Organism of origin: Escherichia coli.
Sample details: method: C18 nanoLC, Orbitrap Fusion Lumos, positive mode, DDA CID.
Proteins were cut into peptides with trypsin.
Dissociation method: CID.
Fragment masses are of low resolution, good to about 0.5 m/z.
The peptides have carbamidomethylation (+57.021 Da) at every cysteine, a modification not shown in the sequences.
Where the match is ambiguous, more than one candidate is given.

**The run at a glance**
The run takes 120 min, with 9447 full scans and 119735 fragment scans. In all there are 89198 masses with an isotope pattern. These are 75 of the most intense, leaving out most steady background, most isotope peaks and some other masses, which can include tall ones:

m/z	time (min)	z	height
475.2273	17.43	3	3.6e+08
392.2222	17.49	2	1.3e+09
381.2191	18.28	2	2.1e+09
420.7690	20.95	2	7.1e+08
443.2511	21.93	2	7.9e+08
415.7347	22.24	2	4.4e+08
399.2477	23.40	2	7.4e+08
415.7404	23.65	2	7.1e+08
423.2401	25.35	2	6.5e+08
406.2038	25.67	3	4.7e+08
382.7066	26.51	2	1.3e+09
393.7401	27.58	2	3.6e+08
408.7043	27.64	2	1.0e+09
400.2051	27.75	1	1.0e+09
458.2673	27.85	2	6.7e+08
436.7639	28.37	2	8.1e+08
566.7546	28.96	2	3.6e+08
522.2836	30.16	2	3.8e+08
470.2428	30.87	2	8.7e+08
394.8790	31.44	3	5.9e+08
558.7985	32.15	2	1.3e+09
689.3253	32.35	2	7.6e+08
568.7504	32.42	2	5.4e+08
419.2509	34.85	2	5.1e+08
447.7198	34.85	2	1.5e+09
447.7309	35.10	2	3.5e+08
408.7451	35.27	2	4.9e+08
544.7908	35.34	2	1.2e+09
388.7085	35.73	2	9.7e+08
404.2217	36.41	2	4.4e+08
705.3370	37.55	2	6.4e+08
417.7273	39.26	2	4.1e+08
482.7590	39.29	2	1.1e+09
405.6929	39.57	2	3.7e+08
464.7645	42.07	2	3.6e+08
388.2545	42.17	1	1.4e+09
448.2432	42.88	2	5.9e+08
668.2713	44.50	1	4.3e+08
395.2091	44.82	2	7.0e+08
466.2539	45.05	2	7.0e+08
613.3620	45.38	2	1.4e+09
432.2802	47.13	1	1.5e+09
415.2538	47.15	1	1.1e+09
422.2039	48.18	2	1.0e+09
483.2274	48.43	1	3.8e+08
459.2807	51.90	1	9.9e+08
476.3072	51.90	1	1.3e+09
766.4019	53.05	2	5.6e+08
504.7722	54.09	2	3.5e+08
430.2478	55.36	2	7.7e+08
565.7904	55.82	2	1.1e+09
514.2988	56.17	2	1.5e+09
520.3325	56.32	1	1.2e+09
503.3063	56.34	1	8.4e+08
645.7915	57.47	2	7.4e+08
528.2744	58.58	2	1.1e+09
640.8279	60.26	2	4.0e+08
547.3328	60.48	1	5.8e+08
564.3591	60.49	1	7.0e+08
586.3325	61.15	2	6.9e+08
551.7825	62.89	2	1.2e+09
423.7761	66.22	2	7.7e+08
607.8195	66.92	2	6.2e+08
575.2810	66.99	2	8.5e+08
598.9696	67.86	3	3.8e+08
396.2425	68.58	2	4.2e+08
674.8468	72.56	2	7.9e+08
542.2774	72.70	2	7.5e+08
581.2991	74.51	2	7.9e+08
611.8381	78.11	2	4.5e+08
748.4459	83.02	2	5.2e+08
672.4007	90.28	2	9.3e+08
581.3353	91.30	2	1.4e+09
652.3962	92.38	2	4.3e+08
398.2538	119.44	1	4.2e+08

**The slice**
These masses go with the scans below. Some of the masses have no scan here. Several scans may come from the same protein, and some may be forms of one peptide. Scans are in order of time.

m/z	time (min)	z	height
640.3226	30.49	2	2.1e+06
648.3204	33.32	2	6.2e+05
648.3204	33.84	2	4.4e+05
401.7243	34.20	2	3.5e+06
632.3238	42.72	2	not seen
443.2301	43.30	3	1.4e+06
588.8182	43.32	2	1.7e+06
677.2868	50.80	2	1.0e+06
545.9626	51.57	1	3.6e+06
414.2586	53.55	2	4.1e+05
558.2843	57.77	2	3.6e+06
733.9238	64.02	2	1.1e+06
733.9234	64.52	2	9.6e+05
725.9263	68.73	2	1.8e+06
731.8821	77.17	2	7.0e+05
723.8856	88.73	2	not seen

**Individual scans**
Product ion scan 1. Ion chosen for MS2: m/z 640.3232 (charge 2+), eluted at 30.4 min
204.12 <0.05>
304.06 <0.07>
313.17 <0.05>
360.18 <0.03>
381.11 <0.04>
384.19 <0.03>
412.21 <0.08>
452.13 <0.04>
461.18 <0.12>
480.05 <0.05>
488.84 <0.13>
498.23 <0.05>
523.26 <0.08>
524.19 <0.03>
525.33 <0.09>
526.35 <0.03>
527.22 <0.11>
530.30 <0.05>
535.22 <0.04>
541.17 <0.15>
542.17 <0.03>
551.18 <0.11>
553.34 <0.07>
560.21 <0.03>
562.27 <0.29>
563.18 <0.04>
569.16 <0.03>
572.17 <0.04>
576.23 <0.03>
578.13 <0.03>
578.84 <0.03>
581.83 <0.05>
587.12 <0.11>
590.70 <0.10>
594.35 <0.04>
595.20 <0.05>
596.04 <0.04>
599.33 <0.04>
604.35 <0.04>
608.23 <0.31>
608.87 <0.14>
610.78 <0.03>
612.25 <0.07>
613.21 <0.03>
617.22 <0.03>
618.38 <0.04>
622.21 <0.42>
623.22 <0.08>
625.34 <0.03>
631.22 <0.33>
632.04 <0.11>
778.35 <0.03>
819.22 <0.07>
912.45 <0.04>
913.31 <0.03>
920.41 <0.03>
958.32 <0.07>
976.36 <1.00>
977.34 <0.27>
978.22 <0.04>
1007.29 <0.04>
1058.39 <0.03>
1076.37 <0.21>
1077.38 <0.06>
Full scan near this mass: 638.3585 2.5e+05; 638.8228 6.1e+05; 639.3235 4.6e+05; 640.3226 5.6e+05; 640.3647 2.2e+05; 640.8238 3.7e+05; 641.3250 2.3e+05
Interpreted peaks: y2 204.12; y4 360.18; y5 461.18; y6 560.21; y8 778.35; y10 976.36; y10++ 488.84; y11++ 562.27; y12++ 590.70; b3 304.06; b8 819.22; b9 920.41; b10 977.34; b11 1076.37; y10-H2O 958.32; b11-H2O 1058.39; b10 isotope 978.22; b11 isotope 1077.38
Proposed sequence: VGM(+15.99)PTM(+15.99)AVTGVGK
Confidence: near certain
From: 3-hydroxy-5-phosphonooxypentane-2,4-dione thiolase (lsrF, P76143)

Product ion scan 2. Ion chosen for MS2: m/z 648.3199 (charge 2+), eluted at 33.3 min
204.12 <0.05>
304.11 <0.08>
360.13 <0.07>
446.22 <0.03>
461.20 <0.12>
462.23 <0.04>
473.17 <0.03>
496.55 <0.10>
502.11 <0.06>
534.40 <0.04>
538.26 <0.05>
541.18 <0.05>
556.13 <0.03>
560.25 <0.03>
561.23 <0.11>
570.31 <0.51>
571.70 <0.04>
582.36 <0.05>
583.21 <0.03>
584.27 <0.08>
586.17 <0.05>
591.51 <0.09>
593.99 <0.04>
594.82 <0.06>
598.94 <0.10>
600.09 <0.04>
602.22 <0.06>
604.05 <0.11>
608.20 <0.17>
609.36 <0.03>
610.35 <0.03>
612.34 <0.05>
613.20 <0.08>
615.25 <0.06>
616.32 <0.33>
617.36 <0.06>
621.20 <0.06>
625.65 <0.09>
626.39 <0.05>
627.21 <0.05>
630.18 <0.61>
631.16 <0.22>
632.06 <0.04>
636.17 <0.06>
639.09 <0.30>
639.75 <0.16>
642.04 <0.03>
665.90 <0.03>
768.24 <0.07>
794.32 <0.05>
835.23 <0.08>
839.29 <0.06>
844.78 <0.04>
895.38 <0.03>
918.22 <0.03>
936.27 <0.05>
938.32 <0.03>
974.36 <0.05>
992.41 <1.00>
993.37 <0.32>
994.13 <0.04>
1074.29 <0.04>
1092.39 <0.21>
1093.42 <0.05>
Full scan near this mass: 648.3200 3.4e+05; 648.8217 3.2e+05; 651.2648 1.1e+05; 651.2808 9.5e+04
Relative to scan 1, this peptide measures about 15.99 Da heavier. Shared peaks include scan 1's b3, y2, y4, y5 and y6. Moved by the same mass: that scan's b8 to 835.23, b9 to 936.27, b11 to 1092.39, y8 to 794.32, y10 to 992.41.
Interpreted peaks: y2 204.12; y4 360.13; y5 461.20; y6 560.25; y8 794.32; y9 895.38; y10 992.41; y10++ 496.55; y11++ 570.31; y12++ 598.94; b3 304.11; b5 502.11; b8 835.23; b9 936.27; b11 1092.39; y7-H2O 613.20; y10-H2O 974.36; y11-H2O++ 561.23; prec-H2O++ 639.09; y5 isotope 462.23; b11 isotope 1093.42
Proposed sequence: VGM(+15.99)PTM(+31.99)AVTGVGK
Confidence: very likely
From: 3-hydroxy-5-phosphonooxypentane-2,4-dione thiolase (lsrF, P76143)

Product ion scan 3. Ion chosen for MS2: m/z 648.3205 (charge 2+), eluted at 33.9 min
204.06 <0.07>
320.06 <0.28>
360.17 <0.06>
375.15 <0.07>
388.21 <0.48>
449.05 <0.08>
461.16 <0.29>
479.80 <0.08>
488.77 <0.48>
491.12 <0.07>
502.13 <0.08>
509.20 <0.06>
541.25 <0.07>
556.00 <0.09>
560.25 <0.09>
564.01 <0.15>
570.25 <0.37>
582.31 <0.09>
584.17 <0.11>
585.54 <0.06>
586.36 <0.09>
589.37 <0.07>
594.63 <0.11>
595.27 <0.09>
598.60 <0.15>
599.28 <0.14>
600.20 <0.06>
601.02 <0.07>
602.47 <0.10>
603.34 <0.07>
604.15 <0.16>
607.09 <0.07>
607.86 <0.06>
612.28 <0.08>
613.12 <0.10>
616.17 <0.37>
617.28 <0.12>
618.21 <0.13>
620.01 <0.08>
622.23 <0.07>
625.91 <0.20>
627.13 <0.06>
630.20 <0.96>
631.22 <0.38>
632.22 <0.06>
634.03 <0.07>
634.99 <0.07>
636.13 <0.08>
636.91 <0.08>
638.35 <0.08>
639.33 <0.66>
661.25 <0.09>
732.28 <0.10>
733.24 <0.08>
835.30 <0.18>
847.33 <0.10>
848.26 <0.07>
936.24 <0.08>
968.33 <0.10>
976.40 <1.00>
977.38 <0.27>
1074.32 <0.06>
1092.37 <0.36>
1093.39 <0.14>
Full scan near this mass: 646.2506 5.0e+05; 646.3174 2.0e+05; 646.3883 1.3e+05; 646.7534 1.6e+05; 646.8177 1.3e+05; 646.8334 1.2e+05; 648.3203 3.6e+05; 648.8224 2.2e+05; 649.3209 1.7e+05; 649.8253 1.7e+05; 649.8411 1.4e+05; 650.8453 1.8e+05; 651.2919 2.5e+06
Same precursor as scan 2. A modification may sit on another residue here, which would move the fragments between the two sites. Recurring here: that scan's b9, b11, y2, y4, y5, y6, y11++ and y12++.
Interpreted peaks: y2 204.06; y4 360.17; y5 461.16; y6 560.25; y10 976.40; y10++ 488.77; y11++ 570.25; y12++ 598.60; b3 320.06; b8 835.30; b9 936.24; b11 1092.37; y10-H2O++ 479.80; b11-H2O 1074.32; prec-H2O++ 639.33; y10 isotope 977.38; b11 isotope 1093.39
Proposed sequence: VGM(+31.99)PTM(+15.99)AVTGVGK
Confidence: very likely
From: 3-hydroxy-5-phosphonooxypentane-2,4-dione thiolase (lsrF, P76143)

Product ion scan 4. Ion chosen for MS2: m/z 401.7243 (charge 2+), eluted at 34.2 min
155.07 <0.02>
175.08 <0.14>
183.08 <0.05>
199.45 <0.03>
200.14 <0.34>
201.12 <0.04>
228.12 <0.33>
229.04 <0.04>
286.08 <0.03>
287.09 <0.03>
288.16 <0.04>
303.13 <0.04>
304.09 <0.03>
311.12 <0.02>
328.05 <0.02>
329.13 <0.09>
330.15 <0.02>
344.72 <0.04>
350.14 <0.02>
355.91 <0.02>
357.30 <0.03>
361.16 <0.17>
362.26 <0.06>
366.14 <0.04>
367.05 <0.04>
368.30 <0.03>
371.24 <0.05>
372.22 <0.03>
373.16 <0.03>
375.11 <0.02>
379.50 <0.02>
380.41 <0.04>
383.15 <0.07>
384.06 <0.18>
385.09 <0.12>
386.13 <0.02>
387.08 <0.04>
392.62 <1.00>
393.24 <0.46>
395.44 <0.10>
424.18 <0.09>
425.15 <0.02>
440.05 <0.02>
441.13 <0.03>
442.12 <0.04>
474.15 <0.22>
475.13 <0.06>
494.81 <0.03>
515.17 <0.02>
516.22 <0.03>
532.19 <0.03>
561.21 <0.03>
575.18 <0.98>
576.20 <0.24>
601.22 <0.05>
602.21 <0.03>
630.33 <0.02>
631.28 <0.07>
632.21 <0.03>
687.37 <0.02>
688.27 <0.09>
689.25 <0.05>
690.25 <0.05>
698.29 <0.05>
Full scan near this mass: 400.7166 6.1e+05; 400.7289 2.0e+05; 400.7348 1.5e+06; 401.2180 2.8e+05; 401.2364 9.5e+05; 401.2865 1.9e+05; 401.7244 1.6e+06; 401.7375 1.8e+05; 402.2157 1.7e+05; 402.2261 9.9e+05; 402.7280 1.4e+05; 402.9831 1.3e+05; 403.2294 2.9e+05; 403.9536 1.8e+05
Interpreted peaks: y1 175.08; y2 304.09; y3 361.16; y4 474.15; y5 575.18; y6 688.27; b2 228.12; b3 329.13; y2-H2O 286.08; y2-NH3 287.09; b3-H2O 311.12; b4-H2O 424.18; a2 200.14; prec-H2O++ 392.62; y3 isotope 362.26; y4 isotope 475.13; y5 isotope 576.20; y6 isotope 689.25
Proposed sequence: NLTIGER
Confidence: near certain
From: HTH-type transcriptional regulator DicA (dicA, P06966)

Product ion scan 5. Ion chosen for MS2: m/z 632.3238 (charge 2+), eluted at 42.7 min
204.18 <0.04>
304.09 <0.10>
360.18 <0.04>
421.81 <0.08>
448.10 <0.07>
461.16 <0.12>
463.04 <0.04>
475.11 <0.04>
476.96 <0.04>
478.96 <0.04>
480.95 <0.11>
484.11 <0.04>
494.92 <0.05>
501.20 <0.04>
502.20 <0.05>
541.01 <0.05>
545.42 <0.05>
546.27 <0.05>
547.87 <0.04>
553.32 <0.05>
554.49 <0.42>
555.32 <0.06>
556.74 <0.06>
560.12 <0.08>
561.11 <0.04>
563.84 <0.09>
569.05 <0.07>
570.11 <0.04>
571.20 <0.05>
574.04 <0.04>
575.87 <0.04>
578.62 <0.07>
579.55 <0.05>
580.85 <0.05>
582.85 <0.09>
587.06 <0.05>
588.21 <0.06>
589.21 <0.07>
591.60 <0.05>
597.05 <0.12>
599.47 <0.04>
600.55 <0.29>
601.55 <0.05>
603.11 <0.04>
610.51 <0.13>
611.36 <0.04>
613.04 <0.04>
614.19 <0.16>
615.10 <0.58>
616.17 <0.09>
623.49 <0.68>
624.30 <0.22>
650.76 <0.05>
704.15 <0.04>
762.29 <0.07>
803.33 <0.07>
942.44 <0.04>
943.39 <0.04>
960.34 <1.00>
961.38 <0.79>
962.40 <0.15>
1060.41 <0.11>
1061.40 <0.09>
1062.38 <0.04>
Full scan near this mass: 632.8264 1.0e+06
Relative to scan 1, this peptide measures about 16.00 Da lighter. The peaks in common include scan 1's b3, y2, y4 and y5. Moved by the same mass, divided by the ion's charge: scan 1's b8 to 803.33, b11 to 1060.41, y8 to 762.29, y10 to 960.34, y10++ to 480.95.
Interpreted peaks: y2 204.18; y4 360.18; y5 461.16; y8 762.29; y10 960.34; y10++ 480.95; y11++ 554.49; y12++ 582.85; b3 304.09; b5 502.20; b7 704.15; b8 803.33; b11 1060.41; y7-NH3 614.19; y10-H2O 942.44; b5-H2O 484.11; b6-H2O 615.10; prec-H2O++ 623.49; b6-H2O isotope 616.17; b11 isotope 1061.40
Proposed sequence: VGM(+15.99)PTMAVTGVGK
Confidence: near certain
From: 3-hydroxy-5-phosphonooxypentane-2,4-dione thiolase (lsrF, P76143)

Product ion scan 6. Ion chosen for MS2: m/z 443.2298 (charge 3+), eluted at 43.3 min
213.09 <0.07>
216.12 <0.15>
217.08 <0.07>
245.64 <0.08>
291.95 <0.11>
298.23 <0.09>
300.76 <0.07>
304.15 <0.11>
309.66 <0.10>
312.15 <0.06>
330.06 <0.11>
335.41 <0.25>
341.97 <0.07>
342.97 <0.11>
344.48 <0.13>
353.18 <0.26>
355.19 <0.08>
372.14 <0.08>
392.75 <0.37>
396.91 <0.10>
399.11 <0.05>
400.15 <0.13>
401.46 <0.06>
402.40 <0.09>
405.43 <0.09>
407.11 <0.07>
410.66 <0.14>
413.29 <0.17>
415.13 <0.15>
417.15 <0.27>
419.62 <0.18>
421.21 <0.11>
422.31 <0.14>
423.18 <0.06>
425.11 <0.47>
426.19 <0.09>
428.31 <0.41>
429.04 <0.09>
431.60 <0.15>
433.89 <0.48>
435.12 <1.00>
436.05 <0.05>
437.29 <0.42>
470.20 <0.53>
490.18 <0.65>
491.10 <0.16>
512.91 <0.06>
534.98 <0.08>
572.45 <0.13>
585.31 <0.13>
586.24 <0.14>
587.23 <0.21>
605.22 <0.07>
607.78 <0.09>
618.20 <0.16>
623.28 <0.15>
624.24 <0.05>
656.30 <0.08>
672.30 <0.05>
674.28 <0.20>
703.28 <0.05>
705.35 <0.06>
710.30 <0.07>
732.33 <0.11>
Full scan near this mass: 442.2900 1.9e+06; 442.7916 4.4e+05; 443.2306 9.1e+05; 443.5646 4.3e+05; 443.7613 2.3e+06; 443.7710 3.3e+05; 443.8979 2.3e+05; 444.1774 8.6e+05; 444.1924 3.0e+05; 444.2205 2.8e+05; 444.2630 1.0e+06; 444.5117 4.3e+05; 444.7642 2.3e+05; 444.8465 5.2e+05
Interpreted peaks: y2 304.15; y3 490.18; y4 618.20; y5 705.35; y5++ 353.18; y10++ 607.78; b6 623.28; b6++ 312.15; b7 710.30; b8++ 419.62; b9++ 512.91; y3 isotope 491.10; b6 isotope 624.24
Proposed sequence: ISHVSVSQWER
Confidence: near certain
From: HTH-type transcriptional regulator DicA (dicA, P06966)

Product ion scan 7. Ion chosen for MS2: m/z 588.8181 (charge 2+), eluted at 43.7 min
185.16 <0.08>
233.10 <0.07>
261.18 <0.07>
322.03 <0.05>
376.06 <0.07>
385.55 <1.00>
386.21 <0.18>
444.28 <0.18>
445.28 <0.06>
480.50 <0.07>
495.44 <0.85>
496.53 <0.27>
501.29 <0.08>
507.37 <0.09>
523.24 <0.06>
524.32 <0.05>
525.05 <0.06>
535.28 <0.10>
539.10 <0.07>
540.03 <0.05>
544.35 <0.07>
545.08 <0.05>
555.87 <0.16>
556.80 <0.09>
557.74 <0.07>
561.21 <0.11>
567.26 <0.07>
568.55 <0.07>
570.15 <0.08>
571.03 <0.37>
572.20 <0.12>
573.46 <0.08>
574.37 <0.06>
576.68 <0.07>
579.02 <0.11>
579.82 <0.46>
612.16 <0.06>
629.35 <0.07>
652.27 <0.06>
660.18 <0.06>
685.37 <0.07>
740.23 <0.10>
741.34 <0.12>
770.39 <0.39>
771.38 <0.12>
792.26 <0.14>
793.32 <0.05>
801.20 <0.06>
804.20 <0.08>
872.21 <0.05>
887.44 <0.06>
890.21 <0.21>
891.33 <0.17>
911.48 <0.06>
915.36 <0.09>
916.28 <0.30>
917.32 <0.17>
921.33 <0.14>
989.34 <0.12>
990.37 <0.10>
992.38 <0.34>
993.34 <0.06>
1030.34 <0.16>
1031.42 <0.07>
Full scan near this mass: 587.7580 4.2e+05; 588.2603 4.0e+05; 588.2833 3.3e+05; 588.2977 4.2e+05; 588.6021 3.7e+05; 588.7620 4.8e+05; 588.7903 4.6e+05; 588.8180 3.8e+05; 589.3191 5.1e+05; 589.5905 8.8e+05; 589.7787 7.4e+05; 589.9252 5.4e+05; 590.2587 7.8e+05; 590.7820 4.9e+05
Interpreted peaks: y4 501.29; y6 629.35; y7 792.26; y8 921.33; y9 992.38; b8 804.20; b9 917.32; b10 1030.34; y6-NH3 612.16; prec-H2O++ 579.82; y7 isotope 793.32; y9 isotope 993.34; b10 isotope 1031.42
Proposed sequence: IAAEM(+31.99)GAQIIK
Confidence: very likely
From: 3-hydroxy-5-phosphonooxypentane-2,4-dione thiolase (lsrF, P76143)

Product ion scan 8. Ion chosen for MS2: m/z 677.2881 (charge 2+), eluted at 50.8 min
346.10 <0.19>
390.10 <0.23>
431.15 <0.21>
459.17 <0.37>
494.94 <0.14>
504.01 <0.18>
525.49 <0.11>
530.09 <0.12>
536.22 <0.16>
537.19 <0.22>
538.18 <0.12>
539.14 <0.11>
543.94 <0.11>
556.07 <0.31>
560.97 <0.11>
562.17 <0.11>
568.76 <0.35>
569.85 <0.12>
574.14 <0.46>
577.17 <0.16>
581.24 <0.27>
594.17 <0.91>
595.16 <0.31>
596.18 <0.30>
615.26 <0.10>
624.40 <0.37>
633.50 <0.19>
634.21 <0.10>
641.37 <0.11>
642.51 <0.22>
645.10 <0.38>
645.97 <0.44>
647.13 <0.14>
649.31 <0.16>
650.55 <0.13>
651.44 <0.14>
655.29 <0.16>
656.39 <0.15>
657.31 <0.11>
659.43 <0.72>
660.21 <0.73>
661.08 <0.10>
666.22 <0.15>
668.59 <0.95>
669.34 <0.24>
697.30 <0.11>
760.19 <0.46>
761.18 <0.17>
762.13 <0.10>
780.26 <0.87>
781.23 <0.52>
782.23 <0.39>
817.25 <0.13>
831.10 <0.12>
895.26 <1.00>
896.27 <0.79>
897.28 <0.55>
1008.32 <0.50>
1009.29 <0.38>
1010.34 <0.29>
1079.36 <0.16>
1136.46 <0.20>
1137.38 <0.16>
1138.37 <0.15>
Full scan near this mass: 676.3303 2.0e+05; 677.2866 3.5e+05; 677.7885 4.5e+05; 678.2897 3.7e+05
Interpreted peaks: y3 390.10; y4 537.19; y5 594.17; y6 780.26; y7 895.26; y8 1008.32; y9 1079.36; y10 1136.46; y10++ 568.76; b4 346.10; b5 459.17; b6 574.14; b7 760.19; b8 817.25; y5-NH3 577.17; a5 431.15; y5 isotope 595.16; b7 isotope 761.18; y6 isotope 781.23; y8 isotope 1009.29; y10 isotope 1137.38
Proposed sequence: GCGALDWGM(+15.99)QSR
Confidence: near certain
From: 3-hydroxy-5-phosphonooxypentane-2,4-dione thiolase (lsrF, P76143)

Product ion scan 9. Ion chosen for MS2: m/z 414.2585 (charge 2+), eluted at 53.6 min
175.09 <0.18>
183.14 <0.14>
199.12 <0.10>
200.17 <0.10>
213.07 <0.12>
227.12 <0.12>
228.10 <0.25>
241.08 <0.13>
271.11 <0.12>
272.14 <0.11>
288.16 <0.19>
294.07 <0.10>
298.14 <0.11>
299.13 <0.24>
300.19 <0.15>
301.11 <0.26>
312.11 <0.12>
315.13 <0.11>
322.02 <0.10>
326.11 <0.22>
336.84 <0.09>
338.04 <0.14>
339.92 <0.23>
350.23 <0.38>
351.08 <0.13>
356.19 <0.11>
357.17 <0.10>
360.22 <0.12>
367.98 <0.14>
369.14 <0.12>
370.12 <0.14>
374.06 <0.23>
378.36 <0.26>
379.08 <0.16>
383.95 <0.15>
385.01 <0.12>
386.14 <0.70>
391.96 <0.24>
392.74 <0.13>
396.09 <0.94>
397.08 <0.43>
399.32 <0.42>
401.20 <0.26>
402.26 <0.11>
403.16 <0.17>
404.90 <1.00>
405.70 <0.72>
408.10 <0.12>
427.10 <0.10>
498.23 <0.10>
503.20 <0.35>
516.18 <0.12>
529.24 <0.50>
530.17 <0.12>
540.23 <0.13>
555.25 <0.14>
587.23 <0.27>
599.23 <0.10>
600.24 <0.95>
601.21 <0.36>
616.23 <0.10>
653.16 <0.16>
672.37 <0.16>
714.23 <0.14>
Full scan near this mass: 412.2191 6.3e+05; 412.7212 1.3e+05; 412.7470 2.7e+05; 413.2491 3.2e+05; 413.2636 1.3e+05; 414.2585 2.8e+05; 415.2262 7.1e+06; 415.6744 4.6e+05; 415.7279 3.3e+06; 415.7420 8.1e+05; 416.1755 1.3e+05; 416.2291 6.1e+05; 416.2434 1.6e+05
Interpreted peaks: y1 175.09; y2 288.16; y3 401.20; y4 529.24; y5 600.24; y6++ 350.23; b3 228.10; b4 299.13; b5 427.10; b6 540.23; a3 200.17; y2-NH3 or a4 271.11; prec-H2O++ 404.90; y4 isotope 530.17; y5 isotope 601.21
Proposed sequence: AGVAQLLR
Confidence: near certain
From: Cardiolipin synthase C (clsC, P75919)

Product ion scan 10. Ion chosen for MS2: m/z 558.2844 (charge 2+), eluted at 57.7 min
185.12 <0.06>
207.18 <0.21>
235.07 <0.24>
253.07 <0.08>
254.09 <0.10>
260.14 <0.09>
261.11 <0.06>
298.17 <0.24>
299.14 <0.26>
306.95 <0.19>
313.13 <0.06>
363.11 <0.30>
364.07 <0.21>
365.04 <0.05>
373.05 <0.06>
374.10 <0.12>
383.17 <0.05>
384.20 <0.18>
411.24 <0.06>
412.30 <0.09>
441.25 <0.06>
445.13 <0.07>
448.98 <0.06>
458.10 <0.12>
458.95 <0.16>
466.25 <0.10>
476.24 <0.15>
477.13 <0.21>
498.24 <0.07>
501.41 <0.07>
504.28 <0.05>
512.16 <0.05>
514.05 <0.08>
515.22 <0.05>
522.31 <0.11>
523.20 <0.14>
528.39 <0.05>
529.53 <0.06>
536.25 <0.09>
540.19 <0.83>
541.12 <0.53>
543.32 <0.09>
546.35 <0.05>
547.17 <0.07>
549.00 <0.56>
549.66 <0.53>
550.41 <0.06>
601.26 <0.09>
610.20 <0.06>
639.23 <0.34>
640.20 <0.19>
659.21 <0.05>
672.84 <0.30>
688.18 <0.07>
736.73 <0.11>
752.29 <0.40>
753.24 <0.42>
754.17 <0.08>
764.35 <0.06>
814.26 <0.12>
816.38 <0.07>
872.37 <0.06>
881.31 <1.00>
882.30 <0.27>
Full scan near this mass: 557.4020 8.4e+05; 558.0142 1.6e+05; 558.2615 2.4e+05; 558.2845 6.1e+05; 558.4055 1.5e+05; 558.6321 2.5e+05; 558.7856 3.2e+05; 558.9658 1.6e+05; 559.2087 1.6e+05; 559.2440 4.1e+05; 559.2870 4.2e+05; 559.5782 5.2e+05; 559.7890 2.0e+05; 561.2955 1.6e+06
Interpreted peaks: y3 363.11; y4 476.24; y5 639.23; y6 752.29; y7 881.31; y7++ 441.25; b2 235.07; b3 364.07; b4 477.13; b6 753.24; prec-H2O++ 549.00; b3 isotope 365.04; b6 isotope 754.17; y7 isotope 882.30
Proposed sequence: AYELYLSEK
Confidence: near certain
From: 3-hydroxy-5-phosphonooxypentane-2,4-dione thiolase (lsrF, P76143)

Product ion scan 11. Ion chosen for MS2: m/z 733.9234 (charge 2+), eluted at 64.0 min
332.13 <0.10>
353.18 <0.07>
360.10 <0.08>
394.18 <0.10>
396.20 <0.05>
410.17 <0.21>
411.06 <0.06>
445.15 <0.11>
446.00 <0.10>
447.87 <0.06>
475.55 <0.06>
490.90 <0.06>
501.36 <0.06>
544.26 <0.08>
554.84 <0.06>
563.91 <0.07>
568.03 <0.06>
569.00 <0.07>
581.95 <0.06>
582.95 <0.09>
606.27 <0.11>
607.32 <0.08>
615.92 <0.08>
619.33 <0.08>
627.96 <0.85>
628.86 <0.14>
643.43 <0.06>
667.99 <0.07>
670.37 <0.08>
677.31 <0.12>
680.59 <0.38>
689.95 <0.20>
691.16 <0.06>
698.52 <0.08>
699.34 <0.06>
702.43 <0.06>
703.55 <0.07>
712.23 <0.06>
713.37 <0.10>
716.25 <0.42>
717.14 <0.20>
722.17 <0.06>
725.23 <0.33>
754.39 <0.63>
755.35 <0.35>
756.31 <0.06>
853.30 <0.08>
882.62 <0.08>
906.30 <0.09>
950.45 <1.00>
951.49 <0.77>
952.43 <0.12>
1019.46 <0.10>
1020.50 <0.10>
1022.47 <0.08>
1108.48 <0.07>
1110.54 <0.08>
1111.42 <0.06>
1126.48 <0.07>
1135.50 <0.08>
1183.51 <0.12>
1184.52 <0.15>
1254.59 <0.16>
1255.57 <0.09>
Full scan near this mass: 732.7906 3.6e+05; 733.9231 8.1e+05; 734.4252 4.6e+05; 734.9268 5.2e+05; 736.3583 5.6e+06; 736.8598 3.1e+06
Interpreted peaks: y4 332.13; y5 445.15; y6 544.26; y8 754.39; y11 1126.48; y11++ 563.91; y12 1183.51; y13 1254.59; y13++ 627.96; y14++ 677.31; b7 713.37; b10 1022.47; b11 1135.50; prec-H2O++ 725.23; y8 isotope 755.35; y13 isotope 1255.57
Proposed sequence: IVAGCP(+15.99)VPIVIAGGK
Confidence: likely
From: 3-hydroxy-5-phosphonooxypentane-2,4-dione thiolase (lsrF, P76143), if the peptide is right

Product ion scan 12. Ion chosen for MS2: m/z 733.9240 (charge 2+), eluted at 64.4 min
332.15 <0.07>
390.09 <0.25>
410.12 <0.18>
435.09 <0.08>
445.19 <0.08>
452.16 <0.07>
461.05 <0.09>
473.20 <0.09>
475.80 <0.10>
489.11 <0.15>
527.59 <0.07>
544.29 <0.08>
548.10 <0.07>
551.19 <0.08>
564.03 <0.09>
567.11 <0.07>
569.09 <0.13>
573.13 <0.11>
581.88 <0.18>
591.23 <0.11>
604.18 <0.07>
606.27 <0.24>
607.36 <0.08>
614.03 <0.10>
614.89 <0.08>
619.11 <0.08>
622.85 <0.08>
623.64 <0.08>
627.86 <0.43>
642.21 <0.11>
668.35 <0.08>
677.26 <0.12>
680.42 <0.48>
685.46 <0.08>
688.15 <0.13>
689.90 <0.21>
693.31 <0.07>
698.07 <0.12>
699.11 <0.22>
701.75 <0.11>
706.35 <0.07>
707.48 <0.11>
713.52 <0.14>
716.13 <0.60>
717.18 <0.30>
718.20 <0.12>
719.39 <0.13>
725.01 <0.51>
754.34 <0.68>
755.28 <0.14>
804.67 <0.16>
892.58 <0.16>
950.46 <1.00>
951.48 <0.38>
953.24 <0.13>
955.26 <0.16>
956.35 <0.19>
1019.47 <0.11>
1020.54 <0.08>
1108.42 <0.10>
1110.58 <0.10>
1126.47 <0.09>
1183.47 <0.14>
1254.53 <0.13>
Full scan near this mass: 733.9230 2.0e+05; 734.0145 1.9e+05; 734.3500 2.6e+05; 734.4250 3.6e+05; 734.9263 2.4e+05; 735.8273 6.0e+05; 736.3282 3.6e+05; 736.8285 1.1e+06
Interpreted peaks: no ion series assigned
Proposed sequence: unidentified

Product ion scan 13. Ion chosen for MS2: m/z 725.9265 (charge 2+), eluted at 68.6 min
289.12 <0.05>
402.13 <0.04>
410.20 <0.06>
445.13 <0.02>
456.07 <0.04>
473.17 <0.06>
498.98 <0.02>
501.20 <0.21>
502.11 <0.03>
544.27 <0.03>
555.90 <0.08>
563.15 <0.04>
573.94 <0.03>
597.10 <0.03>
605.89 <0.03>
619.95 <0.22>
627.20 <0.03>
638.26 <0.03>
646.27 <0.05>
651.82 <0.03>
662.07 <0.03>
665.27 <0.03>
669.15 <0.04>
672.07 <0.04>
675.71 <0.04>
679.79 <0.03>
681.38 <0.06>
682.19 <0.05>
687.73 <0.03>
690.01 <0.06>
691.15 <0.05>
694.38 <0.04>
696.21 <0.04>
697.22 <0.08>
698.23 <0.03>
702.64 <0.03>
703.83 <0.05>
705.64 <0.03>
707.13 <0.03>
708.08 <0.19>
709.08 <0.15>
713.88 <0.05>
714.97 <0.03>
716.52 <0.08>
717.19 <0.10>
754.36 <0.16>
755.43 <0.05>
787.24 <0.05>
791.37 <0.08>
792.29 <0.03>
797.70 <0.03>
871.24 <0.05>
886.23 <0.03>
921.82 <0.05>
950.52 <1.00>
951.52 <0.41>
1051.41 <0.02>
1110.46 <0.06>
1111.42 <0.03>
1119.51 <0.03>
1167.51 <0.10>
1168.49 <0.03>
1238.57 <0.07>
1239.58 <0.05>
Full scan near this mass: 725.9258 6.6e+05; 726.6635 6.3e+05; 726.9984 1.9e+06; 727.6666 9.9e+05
Interpreted peaks: y5 445.13; y6 544.27; y8 754.36; y10 950.52; y11 1110.46; y12 1167.51; y13 1238.57; y13++ 619.95; b5 501.20; b7 697.22; b11 1119.51; a5 473.17; b5 isotope 502.11; b7 isotope 698.23; y8 isotope 755.43; y10 isotope 951.52; y11 isotope 1111.42; y12 isotope 1168.49; y13 isotope 1239.58
Proposed sequence: IVAGCPVPIVIAGGK
Confidence: near certain
From: 3-hydroxy-5-phosphonooxypentane-2,4-dione thiolase (lsrF, P76143)

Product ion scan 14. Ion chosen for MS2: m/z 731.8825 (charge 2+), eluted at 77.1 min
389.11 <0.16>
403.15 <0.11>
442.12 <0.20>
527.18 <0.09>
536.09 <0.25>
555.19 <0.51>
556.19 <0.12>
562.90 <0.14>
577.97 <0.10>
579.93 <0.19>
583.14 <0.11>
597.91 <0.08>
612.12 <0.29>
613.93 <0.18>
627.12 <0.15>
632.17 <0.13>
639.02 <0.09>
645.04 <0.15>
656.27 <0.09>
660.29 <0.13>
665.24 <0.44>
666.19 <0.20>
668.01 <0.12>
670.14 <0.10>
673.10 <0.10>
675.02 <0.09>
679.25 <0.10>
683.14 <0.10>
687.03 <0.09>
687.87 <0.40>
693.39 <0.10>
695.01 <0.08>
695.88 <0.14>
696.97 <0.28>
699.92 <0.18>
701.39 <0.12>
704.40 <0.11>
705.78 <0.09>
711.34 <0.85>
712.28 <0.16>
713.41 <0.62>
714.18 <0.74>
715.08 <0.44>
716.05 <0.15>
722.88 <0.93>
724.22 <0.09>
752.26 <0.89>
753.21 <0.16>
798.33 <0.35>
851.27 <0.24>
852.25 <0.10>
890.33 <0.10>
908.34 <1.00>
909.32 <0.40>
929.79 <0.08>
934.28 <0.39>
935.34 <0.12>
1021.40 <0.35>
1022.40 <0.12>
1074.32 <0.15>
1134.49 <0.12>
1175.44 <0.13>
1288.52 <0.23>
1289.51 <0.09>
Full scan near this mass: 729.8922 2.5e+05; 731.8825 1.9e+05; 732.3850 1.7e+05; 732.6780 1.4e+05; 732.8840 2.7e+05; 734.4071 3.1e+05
Interpreted peaks: y3 389.11; y4 536.09; y5 665.24; y6 752.26; y7 851.27; y8 908.34; y9 1021.40; y10 1134.49; b5 442.12; b6 555.19; b7 612.12; b8 711.34; b9 798.33; b11 1074.32; b12 1175.44; b13 1288.52; y8-H2O 890.33; a6 527.18; prec-H2O++ 722.88; b6 isotope 556.19; y5 isotope 666.19; b8 isotope 712.28; y6 isotope 753.21; y7 isotope 852.25; y8 isotope 909.32; y9 isotope 1022.40; b13 isotope 1289.51
Proposed sequence: DAAALLGVSEM(+15.99)TIR
Confidence: near certain
From: Deoxyribose operon repressor (deoR, P0ACK7)

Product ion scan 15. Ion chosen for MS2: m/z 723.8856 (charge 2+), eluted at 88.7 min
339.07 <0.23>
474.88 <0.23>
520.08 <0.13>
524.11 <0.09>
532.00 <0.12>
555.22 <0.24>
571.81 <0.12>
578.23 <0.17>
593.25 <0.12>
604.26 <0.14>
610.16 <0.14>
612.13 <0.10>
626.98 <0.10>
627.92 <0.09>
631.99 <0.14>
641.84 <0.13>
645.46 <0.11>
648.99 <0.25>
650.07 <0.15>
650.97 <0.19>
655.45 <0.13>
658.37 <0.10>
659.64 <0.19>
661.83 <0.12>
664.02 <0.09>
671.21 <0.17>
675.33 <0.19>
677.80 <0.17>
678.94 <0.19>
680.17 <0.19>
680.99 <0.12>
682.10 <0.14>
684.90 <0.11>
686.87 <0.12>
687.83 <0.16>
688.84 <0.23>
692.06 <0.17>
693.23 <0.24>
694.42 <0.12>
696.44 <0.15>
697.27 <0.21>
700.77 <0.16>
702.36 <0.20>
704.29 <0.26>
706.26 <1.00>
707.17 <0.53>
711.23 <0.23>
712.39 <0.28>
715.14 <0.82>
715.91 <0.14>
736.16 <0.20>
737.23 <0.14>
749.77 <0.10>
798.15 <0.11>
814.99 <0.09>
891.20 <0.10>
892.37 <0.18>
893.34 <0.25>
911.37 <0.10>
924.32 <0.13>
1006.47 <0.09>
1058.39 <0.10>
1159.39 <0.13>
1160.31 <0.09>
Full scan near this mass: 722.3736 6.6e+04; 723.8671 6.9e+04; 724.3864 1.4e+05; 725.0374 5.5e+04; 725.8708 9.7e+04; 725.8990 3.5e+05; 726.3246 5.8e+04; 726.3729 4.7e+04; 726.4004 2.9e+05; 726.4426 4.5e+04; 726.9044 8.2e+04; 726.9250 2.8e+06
Against scan 14, this peptide measures about 15.99 Da lighter. Recurring here: scan 14's b6, b7, b8 and b9. Moved by the same mass: that scan's b11 to 1058.39, b12 to 1159.39, y4 to 520.08, y5 to 648.99, y6 to 736.16.
Interpreted peaks: y4 520.08; y5 648.99; y6 736.16; y8 892.37; b6 555.22; b7 612.13; b8 711.23; b9 798.15; b11 1058.39; b12 1159.39; b8-H2O 693.23; prec-H2O++ 715.14; b8-H2O isotope 694.42; b12 isotope 1160.31
Proposed sequence: DAAALLGVSEMTIR
Confidence: near certain
From: Deoxyribose operon repressor (deoR, P0ACK7)

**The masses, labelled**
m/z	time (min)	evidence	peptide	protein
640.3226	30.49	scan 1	VGM(+15.99)PTM(+15.99)AVTGVGK	lsrF
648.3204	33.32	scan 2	VGM(+15.99)PTM(+31.99)AVTGVGK	lsrF
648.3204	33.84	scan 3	VGM(+31.99)PTM(+15.99)AVTGVGK	lsrF
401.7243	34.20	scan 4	NLTIGER	dicA
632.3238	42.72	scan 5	VGM(+15.99)PTMAVTGVGK	lsrF
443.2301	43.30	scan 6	ISHVSVSQWER	dicA
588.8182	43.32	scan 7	IAAEM(+31.99)GAQIIK	lsrF
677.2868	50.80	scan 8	GCGALDWGM(+15.99)QSR	lsrF
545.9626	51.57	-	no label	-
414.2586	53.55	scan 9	AGVAQLLR	clsC
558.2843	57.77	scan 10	AYELYLSEK	lsrF
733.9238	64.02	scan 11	IVAGCP(+15.99)VPIVIAGGK (uncertain)	lsrF, if the peptide is right
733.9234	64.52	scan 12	no label	-
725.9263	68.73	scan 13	IVAGCPVPIVIAGGK	lsrF
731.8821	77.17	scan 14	DAAALLGVSEM(+15.99)TIR	deoR
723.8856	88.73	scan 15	DAAALLGVSEMTIR	deoR

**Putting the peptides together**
- Scans 1, 2, 3, 5, 7, 8, 10 and 13: 5 peptides of 3-hydroxy-5-phosphonooxypentane-2,4-dione thiolase (lsrF, P76143). These scans cover residues 28-39, 166-178, 193-203, 214-228 and 282-290 of its 291 residues. Scan 11 may belong here too.
- Scans 4 and 6: 2 peptides of HTH-type transcriptional regulator DicA (dicA, P06966). These scans cover residues 5-11 and 32-42 of its 135 residues.